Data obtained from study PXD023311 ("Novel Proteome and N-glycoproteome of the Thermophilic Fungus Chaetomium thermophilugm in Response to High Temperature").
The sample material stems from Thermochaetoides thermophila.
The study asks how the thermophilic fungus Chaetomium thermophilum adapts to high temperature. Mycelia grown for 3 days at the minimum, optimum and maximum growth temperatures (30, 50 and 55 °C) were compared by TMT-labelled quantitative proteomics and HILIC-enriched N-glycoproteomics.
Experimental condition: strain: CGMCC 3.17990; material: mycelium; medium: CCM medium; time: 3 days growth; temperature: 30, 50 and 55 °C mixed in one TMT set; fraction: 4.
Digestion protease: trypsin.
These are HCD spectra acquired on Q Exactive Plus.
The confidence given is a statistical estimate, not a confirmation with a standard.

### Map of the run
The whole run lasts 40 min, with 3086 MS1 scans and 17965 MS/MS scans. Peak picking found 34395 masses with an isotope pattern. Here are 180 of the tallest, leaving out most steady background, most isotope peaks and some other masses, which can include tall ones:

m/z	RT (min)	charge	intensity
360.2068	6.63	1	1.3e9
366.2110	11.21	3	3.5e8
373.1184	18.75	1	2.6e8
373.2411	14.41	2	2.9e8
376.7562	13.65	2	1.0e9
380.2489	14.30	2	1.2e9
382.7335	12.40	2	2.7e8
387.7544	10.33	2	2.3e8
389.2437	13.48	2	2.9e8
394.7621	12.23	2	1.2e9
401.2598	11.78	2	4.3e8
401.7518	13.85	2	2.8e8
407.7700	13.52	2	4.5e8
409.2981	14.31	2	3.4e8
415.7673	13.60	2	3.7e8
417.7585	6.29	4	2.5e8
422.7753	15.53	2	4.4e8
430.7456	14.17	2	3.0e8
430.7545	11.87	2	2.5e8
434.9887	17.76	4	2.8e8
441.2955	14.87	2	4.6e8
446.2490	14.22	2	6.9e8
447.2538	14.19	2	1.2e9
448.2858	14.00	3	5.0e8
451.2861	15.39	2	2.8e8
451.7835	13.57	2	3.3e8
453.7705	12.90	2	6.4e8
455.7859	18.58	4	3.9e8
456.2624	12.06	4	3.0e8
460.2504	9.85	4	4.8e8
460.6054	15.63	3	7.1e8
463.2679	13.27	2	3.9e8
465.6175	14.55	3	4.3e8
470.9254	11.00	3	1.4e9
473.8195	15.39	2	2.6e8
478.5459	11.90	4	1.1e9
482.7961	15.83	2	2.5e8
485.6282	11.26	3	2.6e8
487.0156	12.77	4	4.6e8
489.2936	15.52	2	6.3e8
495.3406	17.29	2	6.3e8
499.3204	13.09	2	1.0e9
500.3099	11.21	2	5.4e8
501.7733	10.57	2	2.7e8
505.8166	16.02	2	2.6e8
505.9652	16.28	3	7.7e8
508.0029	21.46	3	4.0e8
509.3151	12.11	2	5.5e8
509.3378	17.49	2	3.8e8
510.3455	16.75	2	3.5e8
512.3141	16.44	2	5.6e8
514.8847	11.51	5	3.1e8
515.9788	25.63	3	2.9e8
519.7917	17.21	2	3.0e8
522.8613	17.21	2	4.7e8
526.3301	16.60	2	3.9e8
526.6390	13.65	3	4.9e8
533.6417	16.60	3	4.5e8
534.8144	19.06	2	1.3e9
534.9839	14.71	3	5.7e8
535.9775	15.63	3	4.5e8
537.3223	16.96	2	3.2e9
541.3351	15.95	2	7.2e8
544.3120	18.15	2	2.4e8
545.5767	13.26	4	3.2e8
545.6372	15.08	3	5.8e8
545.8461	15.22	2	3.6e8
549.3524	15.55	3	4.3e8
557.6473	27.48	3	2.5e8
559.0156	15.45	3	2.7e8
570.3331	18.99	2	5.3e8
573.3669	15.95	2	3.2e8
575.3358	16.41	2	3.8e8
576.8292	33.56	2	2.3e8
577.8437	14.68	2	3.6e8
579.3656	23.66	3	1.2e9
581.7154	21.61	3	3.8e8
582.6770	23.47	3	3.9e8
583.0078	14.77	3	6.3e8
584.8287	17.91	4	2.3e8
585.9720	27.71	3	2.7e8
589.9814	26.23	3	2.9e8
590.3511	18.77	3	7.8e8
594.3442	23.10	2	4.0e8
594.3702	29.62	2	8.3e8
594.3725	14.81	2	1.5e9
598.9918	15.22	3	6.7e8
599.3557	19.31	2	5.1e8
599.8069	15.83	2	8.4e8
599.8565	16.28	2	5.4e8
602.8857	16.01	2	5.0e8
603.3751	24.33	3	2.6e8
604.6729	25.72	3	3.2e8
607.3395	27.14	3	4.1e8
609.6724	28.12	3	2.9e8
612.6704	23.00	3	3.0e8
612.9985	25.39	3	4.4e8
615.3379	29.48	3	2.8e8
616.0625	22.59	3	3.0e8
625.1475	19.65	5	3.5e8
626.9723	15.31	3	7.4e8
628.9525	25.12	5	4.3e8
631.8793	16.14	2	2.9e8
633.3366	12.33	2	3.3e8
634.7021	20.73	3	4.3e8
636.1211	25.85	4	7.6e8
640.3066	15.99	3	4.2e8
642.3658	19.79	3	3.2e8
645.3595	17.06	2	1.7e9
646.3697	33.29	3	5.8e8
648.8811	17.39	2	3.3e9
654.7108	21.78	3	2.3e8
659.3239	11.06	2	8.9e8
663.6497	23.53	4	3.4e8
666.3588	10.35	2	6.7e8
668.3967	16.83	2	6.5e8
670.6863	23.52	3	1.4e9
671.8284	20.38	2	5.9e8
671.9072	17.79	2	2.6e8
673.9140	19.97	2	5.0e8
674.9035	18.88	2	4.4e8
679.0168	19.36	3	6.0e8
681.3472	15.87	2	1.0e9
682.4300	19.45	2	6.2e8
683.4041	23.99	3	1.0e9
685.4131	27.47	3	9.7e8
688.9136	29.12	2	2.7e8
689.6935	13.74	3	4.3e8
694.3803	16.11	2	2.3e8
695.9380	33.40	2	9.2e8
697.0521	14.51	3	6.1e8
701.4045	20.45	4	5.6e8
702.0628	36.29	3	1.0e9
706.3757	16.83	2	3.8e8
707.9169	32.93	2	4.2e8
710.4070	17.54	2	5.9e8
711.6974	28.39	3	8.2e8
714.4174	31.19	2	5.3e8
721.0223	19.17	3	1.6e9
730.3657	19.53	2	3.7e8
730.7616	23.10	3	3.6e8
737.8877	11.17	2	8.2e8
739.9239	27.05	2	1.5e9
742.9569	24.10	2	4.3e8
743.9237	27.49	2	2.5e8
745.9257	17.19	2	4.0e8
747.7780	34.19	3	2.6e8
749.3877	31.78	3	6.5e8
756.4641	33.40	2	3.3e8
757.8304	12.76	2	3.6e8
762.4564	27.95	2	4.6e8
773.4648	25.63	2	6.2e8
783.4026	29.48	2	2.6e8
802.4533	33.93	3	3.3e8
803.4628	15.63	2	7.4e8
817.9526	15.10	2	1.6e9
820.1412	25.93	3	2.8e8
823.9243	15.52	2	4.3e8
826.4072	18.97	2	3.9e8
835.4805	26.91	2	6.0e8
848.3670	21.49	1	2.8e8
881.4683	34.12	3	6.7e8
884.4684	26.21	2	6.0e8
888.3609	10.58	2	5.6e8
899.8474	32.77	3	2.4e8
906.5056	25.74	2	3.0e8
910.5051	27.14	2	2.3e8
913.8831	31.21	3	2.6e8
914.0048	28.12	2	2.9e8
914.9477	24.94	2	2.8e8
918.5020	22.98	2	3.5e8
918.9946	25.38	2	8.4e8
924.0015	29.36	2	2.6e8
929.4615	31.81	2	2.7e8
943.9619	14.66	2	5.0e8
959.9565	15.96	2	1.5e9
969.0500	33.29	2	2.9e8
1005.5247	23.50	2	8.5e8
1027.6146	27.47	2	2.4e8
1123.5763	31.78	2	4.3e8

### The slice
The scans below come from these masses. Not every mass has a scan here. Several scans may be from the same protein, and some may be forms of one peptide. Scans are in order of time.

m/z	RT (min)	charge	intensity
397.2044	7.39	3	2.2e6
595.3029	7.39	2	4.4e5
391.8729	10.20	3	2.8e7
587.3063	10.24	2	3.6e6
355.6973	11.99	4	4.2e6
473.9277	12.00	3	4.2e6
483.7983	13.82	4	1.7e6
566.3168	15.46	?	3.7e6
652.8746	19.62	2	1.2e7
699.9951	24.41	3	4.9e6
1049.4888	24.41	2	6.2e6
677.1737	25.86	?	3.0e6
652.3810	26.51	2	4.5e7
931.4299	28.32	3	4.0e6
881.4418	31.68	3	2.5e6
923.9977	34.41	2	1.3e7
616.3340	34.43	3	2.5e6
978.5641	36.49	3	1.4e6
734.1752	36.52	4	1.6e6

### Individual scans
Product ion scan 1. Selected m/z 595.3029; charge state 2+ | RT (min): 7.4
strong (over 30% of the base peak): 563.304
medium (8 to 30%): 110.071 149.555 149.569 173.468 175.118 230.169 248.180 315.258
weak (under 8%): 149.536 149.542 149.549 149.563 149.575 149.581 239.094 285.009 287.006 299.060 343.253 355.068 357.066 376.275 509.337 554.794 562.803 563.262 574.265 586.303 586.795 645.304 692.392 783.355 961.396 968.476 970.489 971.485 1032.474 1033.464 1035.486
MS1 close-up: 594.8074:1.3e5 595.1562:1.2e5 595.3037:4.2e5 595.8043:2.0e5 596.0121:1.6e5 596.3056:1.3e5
Plausible peptides:
#1 (tmt)-IM(ox)HEC(cam)VR | 90%
From: MIF4G domain-containing protein (CTHT_0071550, G0SFP0, Chaetomium thermophilum)
Assignments: y(1) = 175.12 | y(4) = 563.26 | b(1) = 343.25 | y(6)-CH4SO = 783.36 | b(4)-CH4SO = 692.39 | a(1) = 315.26 | parent-CH4SO²⁺ = 563.30 | parent-H2O²⁺ = 586.30 | parent-NH3²⁺ = 586.80 | imm(H) = 110.07 | intact tag = 230.17

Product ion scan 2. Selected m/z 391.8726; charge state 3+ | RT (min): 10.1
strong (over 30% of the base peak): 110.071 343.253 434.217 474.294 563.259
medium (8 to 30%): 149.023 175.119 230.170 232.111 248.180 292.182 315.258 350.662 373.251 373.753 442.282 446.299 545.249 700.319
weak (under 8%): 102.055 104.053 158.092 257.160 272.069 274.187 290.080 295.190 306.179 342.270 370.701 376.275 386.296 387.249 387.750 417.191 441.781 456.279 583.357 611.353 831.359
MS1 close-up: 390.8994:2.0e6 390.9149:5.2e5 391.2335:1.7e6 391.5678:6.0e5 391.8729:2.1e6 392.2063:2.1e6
Compared with scan 1, this peptide measures about 16.00 Da lighter. The peaks in common include that scan's b(1), y(1) and y(4).
Plausible peptides:
#1 (tmt)-IMHEC(cam)VR | 99%
From: MIF4G domain-containing protein (CTHT_0071550, G0SFP0, Chaetomium thermophilum)
Assignments: y(1) = 175.12 | y(2) = 274.19 | y(3) = 434.22 | y(4) = 563.26 | y(5) = 700.32 | y(5)²⁺ = 350.66 | y(6) = 831.36 | b(1) = 343.25 | b(2) = 474.29 | b(3) = 611.35 | b(3)²⁺ = 306.18 | b(4)²⁺ = 370.70 | y(1)-NH3 = 158.09 | y(2)-NH3 = 257.16 | y(3)-NH3 = 417.19 | y(4)-H2O = 545.25 | b(2)-H2O = 456.28 | a(1) = 315.26 | a(2) = 446.30 | a(3) = 583.36 | int EC(cam)-H2O = 272.07 | int EC(cam) = 290.08 | imm(E) = 102.06 | imm(M) = 104.05 | imm(H) = 110.07 | intact tag = 230.17

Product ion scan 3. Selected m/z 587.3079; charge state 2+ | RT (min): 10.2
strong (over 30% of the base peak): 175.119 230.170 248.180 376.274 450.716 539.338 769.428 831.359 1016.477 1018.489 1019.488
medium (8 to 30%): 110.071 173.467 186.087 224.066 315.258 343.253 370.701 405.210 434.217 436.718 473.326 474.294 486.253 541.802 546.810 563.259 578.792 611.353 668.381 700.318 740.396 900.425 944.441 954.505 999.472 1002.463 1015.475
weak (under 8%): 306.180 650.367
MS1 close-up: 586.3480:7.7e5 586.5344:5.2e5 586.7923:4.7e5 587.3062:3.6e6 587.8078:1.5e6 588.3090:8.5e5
The same neutral mass as scan 2, in a different charge state and at about the same time. Shared peaks include that scan's b(2), b(3), b(4)²⁺, y(1), y(3), y(4), y(5) and y(6).
Plausible peptides:
#1 (tmt)-IMHEC(cam)VR | 99%
From: MIF4G domain-containing protein (CTHT_0071550, G0SFP0, Chaetomium thermophilum)
Assignments: y(1) = 175.12 | y(3) = 434.22 | y(4) = 563.26 | y(5) = 700.32 | y(6) = 831.36 | b(1) = 343.25 | b(2) = 474.29 | b(3) = 611.35 | b(4) = 740.40 | b(4)²⁺ = 370.70 | b(5) = 900.43 | b(5)²⁺ = 450.72 | a(1) = 315.26 | parent-NH3²⁺ = 578.79 | imm(H) = 110.07 | intact tag = 230.17

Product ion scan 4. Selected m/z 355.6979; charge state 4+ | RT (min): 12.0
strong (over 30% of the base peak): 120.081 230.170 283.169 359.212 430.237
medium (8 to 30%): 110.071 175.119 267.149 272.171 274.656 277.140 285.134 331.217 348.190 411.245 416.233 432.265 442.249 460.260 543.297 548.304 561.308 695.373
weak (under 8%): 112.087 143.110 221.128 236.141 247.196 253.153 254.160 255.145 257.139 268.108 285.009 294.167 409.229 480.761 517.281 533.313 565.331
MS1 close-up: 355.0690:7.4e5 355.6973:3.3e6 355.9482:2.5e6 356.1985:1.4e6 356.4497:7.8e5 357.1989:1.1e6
Plausible peptides:
#1 (tmt)-ETTFFHRPR | 99%
From: ER membrane protein complex subunit 1 (CTHT_0014680, G0S1S9, Chaetomium thermophilum)
Assignments: y(1) = 175.12 | y(2) = 272.17 | y(4) = 565.33 | y(4)²⁺ = 283.17 | y(6)²⁺ = 430.24 | y(7)²⁺ = 480.76 | b(1) = 359.21 | b(2) = 460.26 | b(3) = 561.31 | y(2)-H2O = 254.16 | y(2)-NH3 = 255.15 | y(3)-NH3 = 411.25 | y(4)-NH3 = 548.30 | y(4)-NH3²⁺ = 274.66 | y(5)-NH3 = 695.37 | y(5)-NH3²⁺ = 348.19 | b(2)-H2O = 442.25 | b(3)-H2O = 543.30 | a(1) = 331.22 | a(2) = 432.27 | a(3) = 533.31 | int FH-CO = 257.14 | int FH = 285.13 | int HR = 294.17 | imm(H) = 110.07 | imm(R-NH3) = 112.09 | imm(F) = 120.08 | intact tag = 230.17

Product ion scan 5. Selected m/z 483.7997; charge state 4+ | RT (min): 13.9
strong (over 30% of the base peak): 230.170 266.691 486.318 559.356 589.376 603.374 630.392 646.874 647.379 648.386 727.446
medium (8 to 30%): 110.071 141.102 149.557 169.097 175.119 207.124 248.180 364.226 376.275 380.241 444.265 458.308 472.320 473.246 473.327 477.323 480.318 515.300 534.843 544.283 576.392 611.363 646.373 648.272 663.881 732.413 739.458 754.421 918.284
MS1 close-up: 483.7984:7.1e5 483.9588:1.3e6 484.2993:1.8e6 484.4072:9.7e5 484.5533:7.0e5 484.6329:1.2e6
Plausible peptides:
#1 (tmt)-VDAVK(tmt)PHPATVAIR | 99%
From: Uncharacterized protein (CTHT_0062370, G0SE44, Chaetomium thermophilum)
Assignments: y(1) = 175.12 | y(4) = 458.31 | y(5) = 559.36 | y(6) = 630.39 | y(7) = 727.45 | y(7)²⁺ = 364.23 | b(2) = 444.27 | b(3) = 515.30 | b(5)²⁺ = 486.32 | b(6)²⁺ = 534.84 | b(7)²⁺ = 603.37 | int PA-CO = 141.10 | int PA = 169.10 | imm(H) = 110.07 | intact tag = 230.17

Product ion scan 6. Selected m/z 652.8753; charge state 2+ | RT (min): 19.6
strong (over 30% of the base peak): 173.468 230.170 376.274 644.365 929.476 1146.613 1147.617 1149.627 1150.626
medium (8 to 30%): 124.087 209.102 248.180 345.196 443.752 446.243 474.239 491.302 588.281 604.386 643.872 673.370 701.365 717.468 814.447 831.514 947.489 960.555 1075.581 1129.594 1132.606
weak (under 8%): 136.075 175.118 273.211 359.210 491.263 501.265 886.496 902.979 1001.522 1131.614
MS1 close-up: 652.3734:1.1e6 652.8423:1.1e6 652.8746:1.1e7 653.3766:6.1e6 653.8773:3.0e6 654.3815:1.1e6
Plausible peptides:
#1 (tmt)-DENLLDK(tmt) | 99%
From: MIF4G domain-containing protein (CTHT_0071550, G0SFP0, Chaetomium thermophilum)
Assignments: y(1) = 376.27 | y(2) = 491.30 | y(3) = 604.39 | y(4) = 717.47 | y(5) = 831.51 | y(6) = 960.56 | b(1) = 345.20 | b(2) = 474.24 | b(3) = 588.28 | b(4) = 701.37 | b(5) = 814.45 | b(6) = 929.48 | a(2) = 446.24 | a(4) = 673.37 | parent-H2O²⁺ = 643.87 | parent-NH3²⁺ = 644.37 | intact tag = 230.17

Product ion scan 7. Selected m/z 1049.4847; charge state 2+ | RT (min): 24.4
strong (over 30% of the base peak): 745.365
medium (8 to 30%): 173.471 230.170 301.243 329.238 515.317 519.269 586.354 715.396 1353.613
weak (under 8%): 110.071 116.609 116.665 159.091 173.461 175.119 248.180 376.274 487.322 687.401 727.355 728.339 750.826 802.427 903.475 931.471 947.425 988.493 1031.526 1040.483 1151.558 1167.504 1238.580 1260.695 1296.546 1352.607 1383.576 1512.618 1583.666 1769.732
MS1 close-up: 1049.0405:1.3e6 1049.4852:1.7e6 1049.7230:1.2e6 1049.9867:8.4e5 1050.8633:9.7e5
Plausible peptides:
#1 (tmt)-VWAESEGYSDPEAC(cam)LR | 99%
From: Carbohydrate kinase PfkB domain-containing protein (CTHT_0065770, G0SGB9, Chaetomium thermophilum)
Assignments: y(1) = 175.12 | y(4) = 519.27 | y(6) = 745.37 | y(8) = 947.43 | y(10) = 1167.50 | y(11) = 1296.55 | y(12) = 1383.58 | y(13) = 1512.62 | y(14) = 1583.67 | y(15) = 1769.73 | b(1) = 329.24 | b(2) = 515.32 | b(3) = 586.35 | b(4) = 715.40 | b(5) = 802.43 | b(6) = 931.47 | b(7) = 988.49 | b(8) = 1151.56 | b(9) = 1238.58 | b(10) = 1353.61 | y(6)-H2O = 727.36 | y(6)-NH3 = 728.34 | a(1) = 301.24 | a(2) = 487.32 | a(4) = 687.40 | a(6) = 903.48 | parent-H2O²⁺ = 1040.48 | imm(W) = 159.09 | intact tag = 230.17

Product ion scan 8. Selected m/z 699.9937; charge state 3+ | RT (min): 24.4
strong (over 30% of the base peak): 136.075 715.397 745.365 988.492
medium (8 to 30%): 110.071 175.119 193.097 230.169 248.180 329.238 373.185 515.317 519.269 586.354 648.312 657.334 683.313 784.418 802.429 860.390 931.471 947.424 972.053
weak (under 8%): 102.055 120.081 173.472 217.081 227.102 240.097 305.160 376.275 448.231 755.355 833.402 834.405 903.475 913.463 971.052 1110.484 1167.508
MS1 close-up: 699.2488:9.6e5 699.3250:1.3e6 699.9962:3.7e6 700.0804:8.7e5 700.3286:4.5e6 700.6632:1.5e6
Same neutral mass as scan 7, at another charge and at about the same time. Recurring here: that scan's b(5), b(6), b(7), y(1), y(4), y(6), y(8) and y(10).
Plausible peptides:
#1 (tmt)-VWAESEGYSDPEAC(cam)LR | 99%
From: Carbohydrate kinase PfkB domain-containing protein (CTHT_0065770, G0SGB9, Chaetomium thermophilum)
Assignments: y(1) = 175.12 | y(3) = 448.23 | y(4) = 519.27 | y(5) = 648.31 | y(6) = 745.37 | y(6)²⁺ = 373.19 | y(7) = 860.39 | y(8) = 947.42 | y(9) = 1110.48 | y(10) = 1167.51 | b(1) = 329.24 | b(2) = 515.32 | b(3) = 586.35 | b(4) = 715.40 | b(5) = 802.43 | b(6) = 931.47 | b(7) = 988.49 | b(5)-H2O = 784.42 | b(6)-H2O = 913.46 | a(6) = 903.48 | int ES = 217.08 | int PE = 227.10 | imm(E) = 102.06 | imm(Y) = 136.08 | intact tag = 230.17

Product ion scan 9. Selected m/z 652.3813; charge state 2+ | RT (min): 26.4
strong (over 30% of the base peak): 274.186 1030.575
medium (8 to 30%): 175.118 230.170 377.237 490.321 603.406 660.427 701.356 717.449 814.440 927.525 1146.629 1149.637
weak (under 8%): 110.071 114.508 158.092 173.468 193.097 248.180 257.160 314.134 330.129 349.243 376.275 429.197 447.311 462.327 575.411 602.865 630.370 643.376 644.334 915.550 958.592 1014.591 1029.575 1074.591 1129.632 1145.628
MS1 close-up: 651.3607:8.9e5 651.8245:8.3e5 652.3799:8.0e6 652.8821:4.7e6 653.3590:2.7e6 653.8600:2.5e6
Plausible peptides:
#1 (tmt)-FLLGGPTDVR | 99%
From: Putative mitochondrial outer membrane beta-barrel protein (CTHT_0046540, G0S9N6, Chaetomium thermophilum)
Assignments: y(1) = 175.12 | y(2) = 274.19 | y(6) = 644.33 | y(7) = 701.36 | y(8) = 814.44 | y(9) = 927.53 | b(1) = 377.24 | b(2) = 490.32 | b(3) = 603.41 | b(4) = 660.43 | b(5) = 717.45 | b(7) = 915.55 | b(8) = 1030.58 | y(1)-NH3 = 158.09 | y(2)-NH3 = 257.16 | a(1) = 349.24 | a(2) = 462.33 | a(3) = 575.41 | parent-H2O²⁺ = 643.38 | int PTD = 314.13 | intact tag = 230.17

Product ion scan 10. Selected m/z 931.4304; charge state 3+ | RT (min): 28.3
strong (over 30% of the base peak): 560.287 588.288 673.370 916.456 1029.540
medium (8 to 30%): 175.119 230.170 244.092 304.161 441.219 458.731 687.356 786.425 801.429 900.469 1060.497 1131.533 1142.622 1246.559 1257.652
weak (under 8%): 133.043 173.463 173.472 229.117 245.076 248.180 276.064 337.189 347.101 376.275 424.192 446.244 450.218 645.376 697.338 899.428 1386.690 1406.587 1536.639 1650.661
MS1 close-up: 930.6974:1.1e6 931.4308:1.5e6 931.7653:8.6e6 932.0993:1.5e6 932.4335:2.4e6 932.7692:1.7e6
Plausible peptides:
#1 (tmt)-SENLQDLIDEC(cam)N(deam)AC(cam)NVVFHER | 99%
From: calcium/calmodulin-dependent protein kinase (CTHT_0057770, G0SCM6, Chaetomium thermophilum)
Assignments: y(1) = 175.12 | y(2) = 304.16 | y(3) = 441.22 | y(4) = 588.29 | y(5) = 687.36 | y(6) = 786.43 | y(7) = 900.47 | y(8) = 1060.50 | y(9) = 1131.53 | y(10) = 1246.56 | y(11) = 1406.59 | y(13) = 1650.66 | b(2) = 446.24 | b(3) = 560.29 | b(4) = 673.37 | b(5) = 801.43 | b(6) = 916.46 | b(7) = 1029.54 | b(8) = 1142.62 | b(9) = 1257.65 | b(10) = 1386.69 | y(3)-NH3 = 424.19 | b(6)-NH3 = 899.43 | a(4) = 645.38 | int DL = 229.12 | int EN = 244.09 | int DE = 245.08 | int C(cam)N(deam) = 276.06 | int C(cam)N(deam)A = 347.10 | imm(C(cam)) = 133.04 | intact tag = 230.17

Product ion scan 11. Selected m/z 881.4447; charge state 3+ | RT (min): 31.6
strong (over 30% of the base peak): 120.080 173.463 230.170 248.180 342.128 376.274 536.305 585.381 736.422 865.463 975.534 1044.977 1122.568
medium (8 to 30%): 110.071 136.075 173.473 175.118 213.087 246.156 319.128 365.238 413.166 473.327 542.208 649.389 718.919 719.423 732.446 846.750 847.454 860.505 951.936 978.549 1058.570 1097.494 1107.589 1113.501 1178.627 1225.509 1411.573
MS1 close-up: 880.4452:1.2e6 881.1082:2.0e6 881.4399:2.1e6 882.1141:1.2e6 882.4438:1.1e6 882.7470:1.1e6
Plausible peptides:
#1 (tmt)-LLEFQDM(ox)PDEAEIESLC(cam)K(tmt) as its M+1 isotope | 99%
From: MIF4G domain-containing protein (CTHT_0071550, G0SFP0, Chaetomium thermophilum)
Assignments: y(1) = 376.27 | y(2) = 536.31 | y(3) = 649.39 | y(4) = 736.42 | y(5) = 865.46 | y(6) = 978.55 | y(7) = 1107.59 | y(8) = 1178.63 | b(3) = 585.38 | b(4) = 732.45 | b(5) = 860.51 | b(6) = 975.53 | b(7) = 1122.57 | y(5)-H2O = 847.45 | b(7)-CH4SO = 1058.57 | int PD = 213.09 | int PDE = 342.13 | int PDEA = 413.17 | int PDEAE = 542.21 | imm(F) = 120.08 | intact tag = 230.17

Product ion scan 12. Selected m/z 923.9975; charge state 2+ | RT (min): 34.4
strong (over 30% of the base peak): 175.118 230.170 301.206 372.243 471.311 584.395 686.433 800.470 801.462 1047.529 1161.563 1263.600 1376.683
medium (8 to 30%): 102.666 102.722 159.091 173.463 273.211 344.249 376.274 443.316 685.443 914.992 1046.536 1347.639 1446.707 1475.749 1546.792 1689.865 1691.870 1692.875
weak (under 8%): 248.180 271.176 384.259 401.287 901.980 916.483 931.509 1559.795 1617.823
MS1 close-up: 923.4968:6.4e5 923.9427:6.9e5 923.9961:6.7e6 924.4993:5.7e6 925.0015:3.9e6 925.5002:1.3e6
Plausible peptides:
#1 (tmt)-AAVLTDMDDWVLIR | 99%
From: ER membrane protein complex subunit 1 (CTHT_0014680, G0S1S9, Chaetomium thermophilum)
Assignments: y(1) = 175.12 | y(3) = 401.29 | y(5) = 686.43 | y(6) = 801.46 | y(7) = 916.48 | y(8) = 1047.53 | y(10) = 1263.60 | y(11) = 1376.68 | y(12) = 1475.75 | y(13) = 1546.79 | b(1) = 301.21 | b(2) = 372.24 | b(3) = 471.31 | b(4) = 584.40 | b(5) = 685.44 | b(6) = 800.47 | b(7) = 931.51 | b(8) = 1046.54 | b(9) = 1161.56 | b(10) = 1347.64 | b(11) = 1446.71 | b(12) = 1559.80 | y(2)-NH3 = 271.18 | y(3)-NH3 = 384.26 | a(1) = 273.21 | a(2) = 344.25 | a(3) = 443.32 | parent-H2O²⁺ = 914.99 | imm(W) = 159.09 | intact tag = 230.17

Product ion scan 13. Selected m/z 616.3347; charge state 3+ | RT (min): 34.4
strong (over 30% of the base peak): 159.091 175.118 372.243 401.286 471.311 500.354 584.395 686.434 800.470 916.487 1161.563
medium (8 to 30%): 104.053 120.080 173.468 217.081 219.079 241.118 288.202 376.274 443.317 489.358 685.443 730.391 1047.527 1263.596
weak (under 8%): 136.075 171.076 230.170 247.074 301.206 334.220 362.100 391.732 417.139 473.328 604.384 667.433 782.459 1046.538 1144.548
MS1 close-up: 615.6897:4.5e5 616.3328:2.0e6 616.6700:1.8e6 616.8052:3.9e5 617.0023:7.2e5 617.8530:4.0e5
The same neutral mass as scan 12, at another charge and at about the same time. Shared peaks include scan 12's b(8), b(9), y(1), y(3), y(5), y(7), y(8) and y(10).
Plausible peptides:
#1 (tmt)-AAVLTDMDDWVLIR | 99%
From: ER membrane protein complex subunit 1 (CTHT_0014680, G0S1S9, Chaetomium thermophilum)
Assignments: y(1) = 175.12 | y(2) = 288.20 | y(3) = 401.29 | y(4) = 500.35 | y(5) = 686.43 | y(7) = 916.49 | y(8) = 1047.53 | y(10) = 1263.60 | b(1) = 301.21 | b(2) = 372.24 | b(3) = 471.31 | b(4) = 584.40 | b(5) = 685.44 | b(6) = 800.47 | b(8) = 1046.54 | b(9) = 1161.56 | y(9)-H2O = 1144.55 | b(5)-H2O = 667.43 | b(6)-H2O = 782.46 | a(3) = 443.32 | int TD = 217.08 | int DM-CO = 219.08 | int DM = 247.07 | int DMD = 362.10 | int DDW = 417.14 | imm(M) = 104.05 | imm(W) = 159.09 | intact tag = 230.17

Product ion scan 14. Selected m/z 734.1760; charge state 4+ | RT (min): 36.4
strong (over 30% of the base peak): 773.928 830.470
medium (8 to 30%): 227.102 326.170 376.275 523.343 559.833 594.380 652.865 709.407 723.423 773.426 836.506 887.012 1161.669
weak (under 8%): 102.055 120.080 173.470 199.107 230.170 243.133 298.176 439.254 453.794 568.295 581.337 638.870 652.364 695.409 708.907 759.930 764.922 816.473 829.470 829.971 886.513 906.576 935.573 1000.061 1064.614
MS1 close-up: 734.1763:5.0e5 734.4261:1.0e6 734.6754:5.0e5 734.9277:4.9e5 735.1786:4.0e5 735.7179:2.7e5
Plausible peptides:
#1 (tmt)-K(tmt)AFTPDGELELIPEVIEAFK(tmt) | 99%
From: protein-histidine N-methyltransferase (CTHT_0060940, G0SF63, Chaetomium thermophilum)
Assignments: y(1) = 376.28 | y(2) = 523.34 | y(3) = 594.38 | y(4) = 723.42 | y(5) = 836.51 | y(6) = 935.57 | y(7) = 1064.61 | y(8) = 1161.67 | y(8)²⁺ = 581.34 | b(4) = 906.58 | b(4)²⁺ = 453.79 | b(6)²⁺ = 559.83 | b(8)²⁺ = 652.87 | b(9)²⁺ = 709.41 | b(10)²⁺ = 773.93 | b(11)²⁺ = 830.47 | b(12)²⁺ = 887.01 | b(14)²⁺ = 1000.06 | b(10)-H2O²⁺ = 764.92 | int TP = 199.11 | int PE = 227.10 | int EL = 243.13 | int PEV = 326.17 | int IPEV = 439.25 | int PEVIE = 568.30 | imm(E) = 102.06 | imm(F) = 120.08 | intact tag = 230.17

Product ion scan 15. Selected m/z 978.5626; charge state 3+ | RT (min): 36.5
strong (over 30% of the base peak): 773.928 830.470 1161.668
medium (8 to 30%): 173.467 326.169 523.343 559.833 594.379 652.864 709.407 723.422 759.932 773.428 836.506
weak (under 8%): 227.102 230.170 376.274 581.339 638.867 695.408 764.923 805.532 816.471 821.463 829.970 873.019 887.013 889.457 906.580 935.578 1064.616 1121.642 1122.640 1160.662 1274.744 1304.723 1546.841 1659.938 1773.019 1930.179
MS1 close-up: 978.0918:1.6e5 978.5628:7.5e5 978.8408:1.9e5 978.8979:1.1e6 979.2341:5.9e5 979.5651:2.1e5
Same neutral mass as scan 14, at another charge and at about the same time. Recurring here: that scan's y(2), y(3), y(4), y(5), y(6), y(7), y(8) and y(8)²⁺.
Plausible peptides:
#1 (tmt)-K(tmt)AFTPDGELELIPEVIEAFK(tmt) | 99%
From: protein-histidine N-methyltransferase (CTHT_0060940, G0SF63, Chaetomium thermophilum)
Assignments: y(1) = 376.27 | y(2) = 523.34 | y(3) = 594.38 | y(4) = 723.42 | y(5) = 836.51 | y(6) = 935.58 | y(7) = 1064.62 | y(8) = 1161.67 | y(8)²⁺ = 581.34 | y(9) = 1274.74 | b(3) = 805.53 | b(4) = 906.58 | b(6)²⁺ = 559.83 | b(8) = 1304.72 | b(8)²⁺ = 652.86 | b(9)²⁺ = 709.41 | b(10) = 1546.84 | b(10)²⁺ = 773.93 | b(11) = 1659.94 | b(11)²⁺ = 830.47 | b(12) = 1773.02 | b(12)²⁺ = 887.01 | b(10)-H2O²⁺ = 764.92 | b(11)-H2O²⁺ = 821.46 | int PE = 227.10 | int PEV = 326.17 | intact tag = 230.17

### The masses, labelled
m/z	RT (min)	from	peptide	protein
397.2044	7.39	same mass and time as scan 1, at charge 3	(tmt)-IM(ox)HEC(cam)VR	MIF4G domain-containing protein (G0SFP0)
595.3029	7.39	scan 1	(tmt)-IM(ox)HEC(cam)VR	MIF4G domain-containing protein (G0SFP0)
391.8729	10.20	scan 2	(tmt)-IMHEC(cam)VR	MIF4G domain-containing protein (G0SFP0)
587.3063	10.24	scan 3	(tmt)-IMHEC(cam)VR	MIF4G domain-containing protein (G0SFP0)
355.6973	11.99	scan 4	(tmt)-ETTFFHRPR	ER membrane protein complex subunit 1 (G0S1S9)
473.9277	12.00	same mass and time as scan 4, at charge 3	(tmt)-ETTFFHRPR	ER membrane protein complex subunit 1 (G0S1S9)
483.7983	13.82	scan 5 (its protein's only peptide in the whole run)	(tmt)-VDAVK(tmt)PHPATVAIR	Uncharacterized protein (G0SE44) (rests on one peptide)
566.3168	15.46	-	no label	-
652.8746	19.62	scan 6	(tmt)-DENLLDK(tmt)	MIF4G domain-containing protein (G0SFP0)
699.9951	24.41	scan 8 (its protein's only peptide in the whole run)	(tmt)-VWAESEGYSDPEAC(cam)LR	Carbohydrate kinase PfkB domain-containing protein (G0SGB9) (rests on one peptide)
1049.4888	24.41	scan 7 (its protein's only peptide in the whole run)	(tmt)-VWAESEGYSDPEAC(cam)LR	Carbohydrate kinase PfkB domain-containing protein (G0SGB9) (rests on one peptide)
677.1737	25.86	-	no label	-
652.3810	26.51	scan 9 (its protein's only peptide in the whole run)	(tmt)-FLLGGPTDVR	Putative mitochondrial outer membrane beta-barrel protein (G0S9N6) (rests on one peptide)
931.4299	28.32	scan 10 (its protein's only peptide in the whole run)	(tmt)-SENLQDLIDEC(cam)N(deam)AC(cam)NVVFHER	calcium/calmodulin-dependent protein kinase (G0SCM6) (rests on one peptide)
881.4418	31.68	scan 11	(tmt)-LLEFQDM(ox)PDEAEIESLC(cam)K(tmt) as its M+1 isotope	MIF4G domain-containing protein (G0SFP0)
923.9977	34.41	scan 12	(tmt)-AAVLTDMDDWVLIR	ER membrane protein complex subunit 1 (G0S1S9)
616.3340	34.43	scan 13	(tmt)-AAVLTDMDDWVLIR	ER membrane protein complex subunit 1 (G0S1S9)
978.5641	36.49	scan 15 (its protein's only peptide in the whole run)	(tmt)-K(tmt)AFTPDGELELIPEVIEAFK(tmt)	protein-histidine N-methyltransferase (G0SF63) (rests on one peptide)
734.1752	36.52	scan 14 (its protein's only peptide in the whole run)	(tmt)-K(tmt)AFTPDGELELIPEVIEAFK(tmt)	protein-histidine N-methyltransferase (G0SF63) (rests on one peptide)

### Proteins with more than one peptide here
- Scans 1, 2, 3, 6 and 11: 3 peptides of MIF4G domain-containing protein (CTHT_0071550, G0SFP0, Chaetomium thermophilum). These scans cover residues 1269-1275, 1351-1357 and 1359-1376 of its 1608 residues.
- Scans 4, 12 and 13: 2 peptides of ER membrane protein complex subunit 1 (CTHT_0014680, G0S1S9, Chaetomium thermophilum). These scans cover residues 593-601 and 970-983 of its 1567 residues.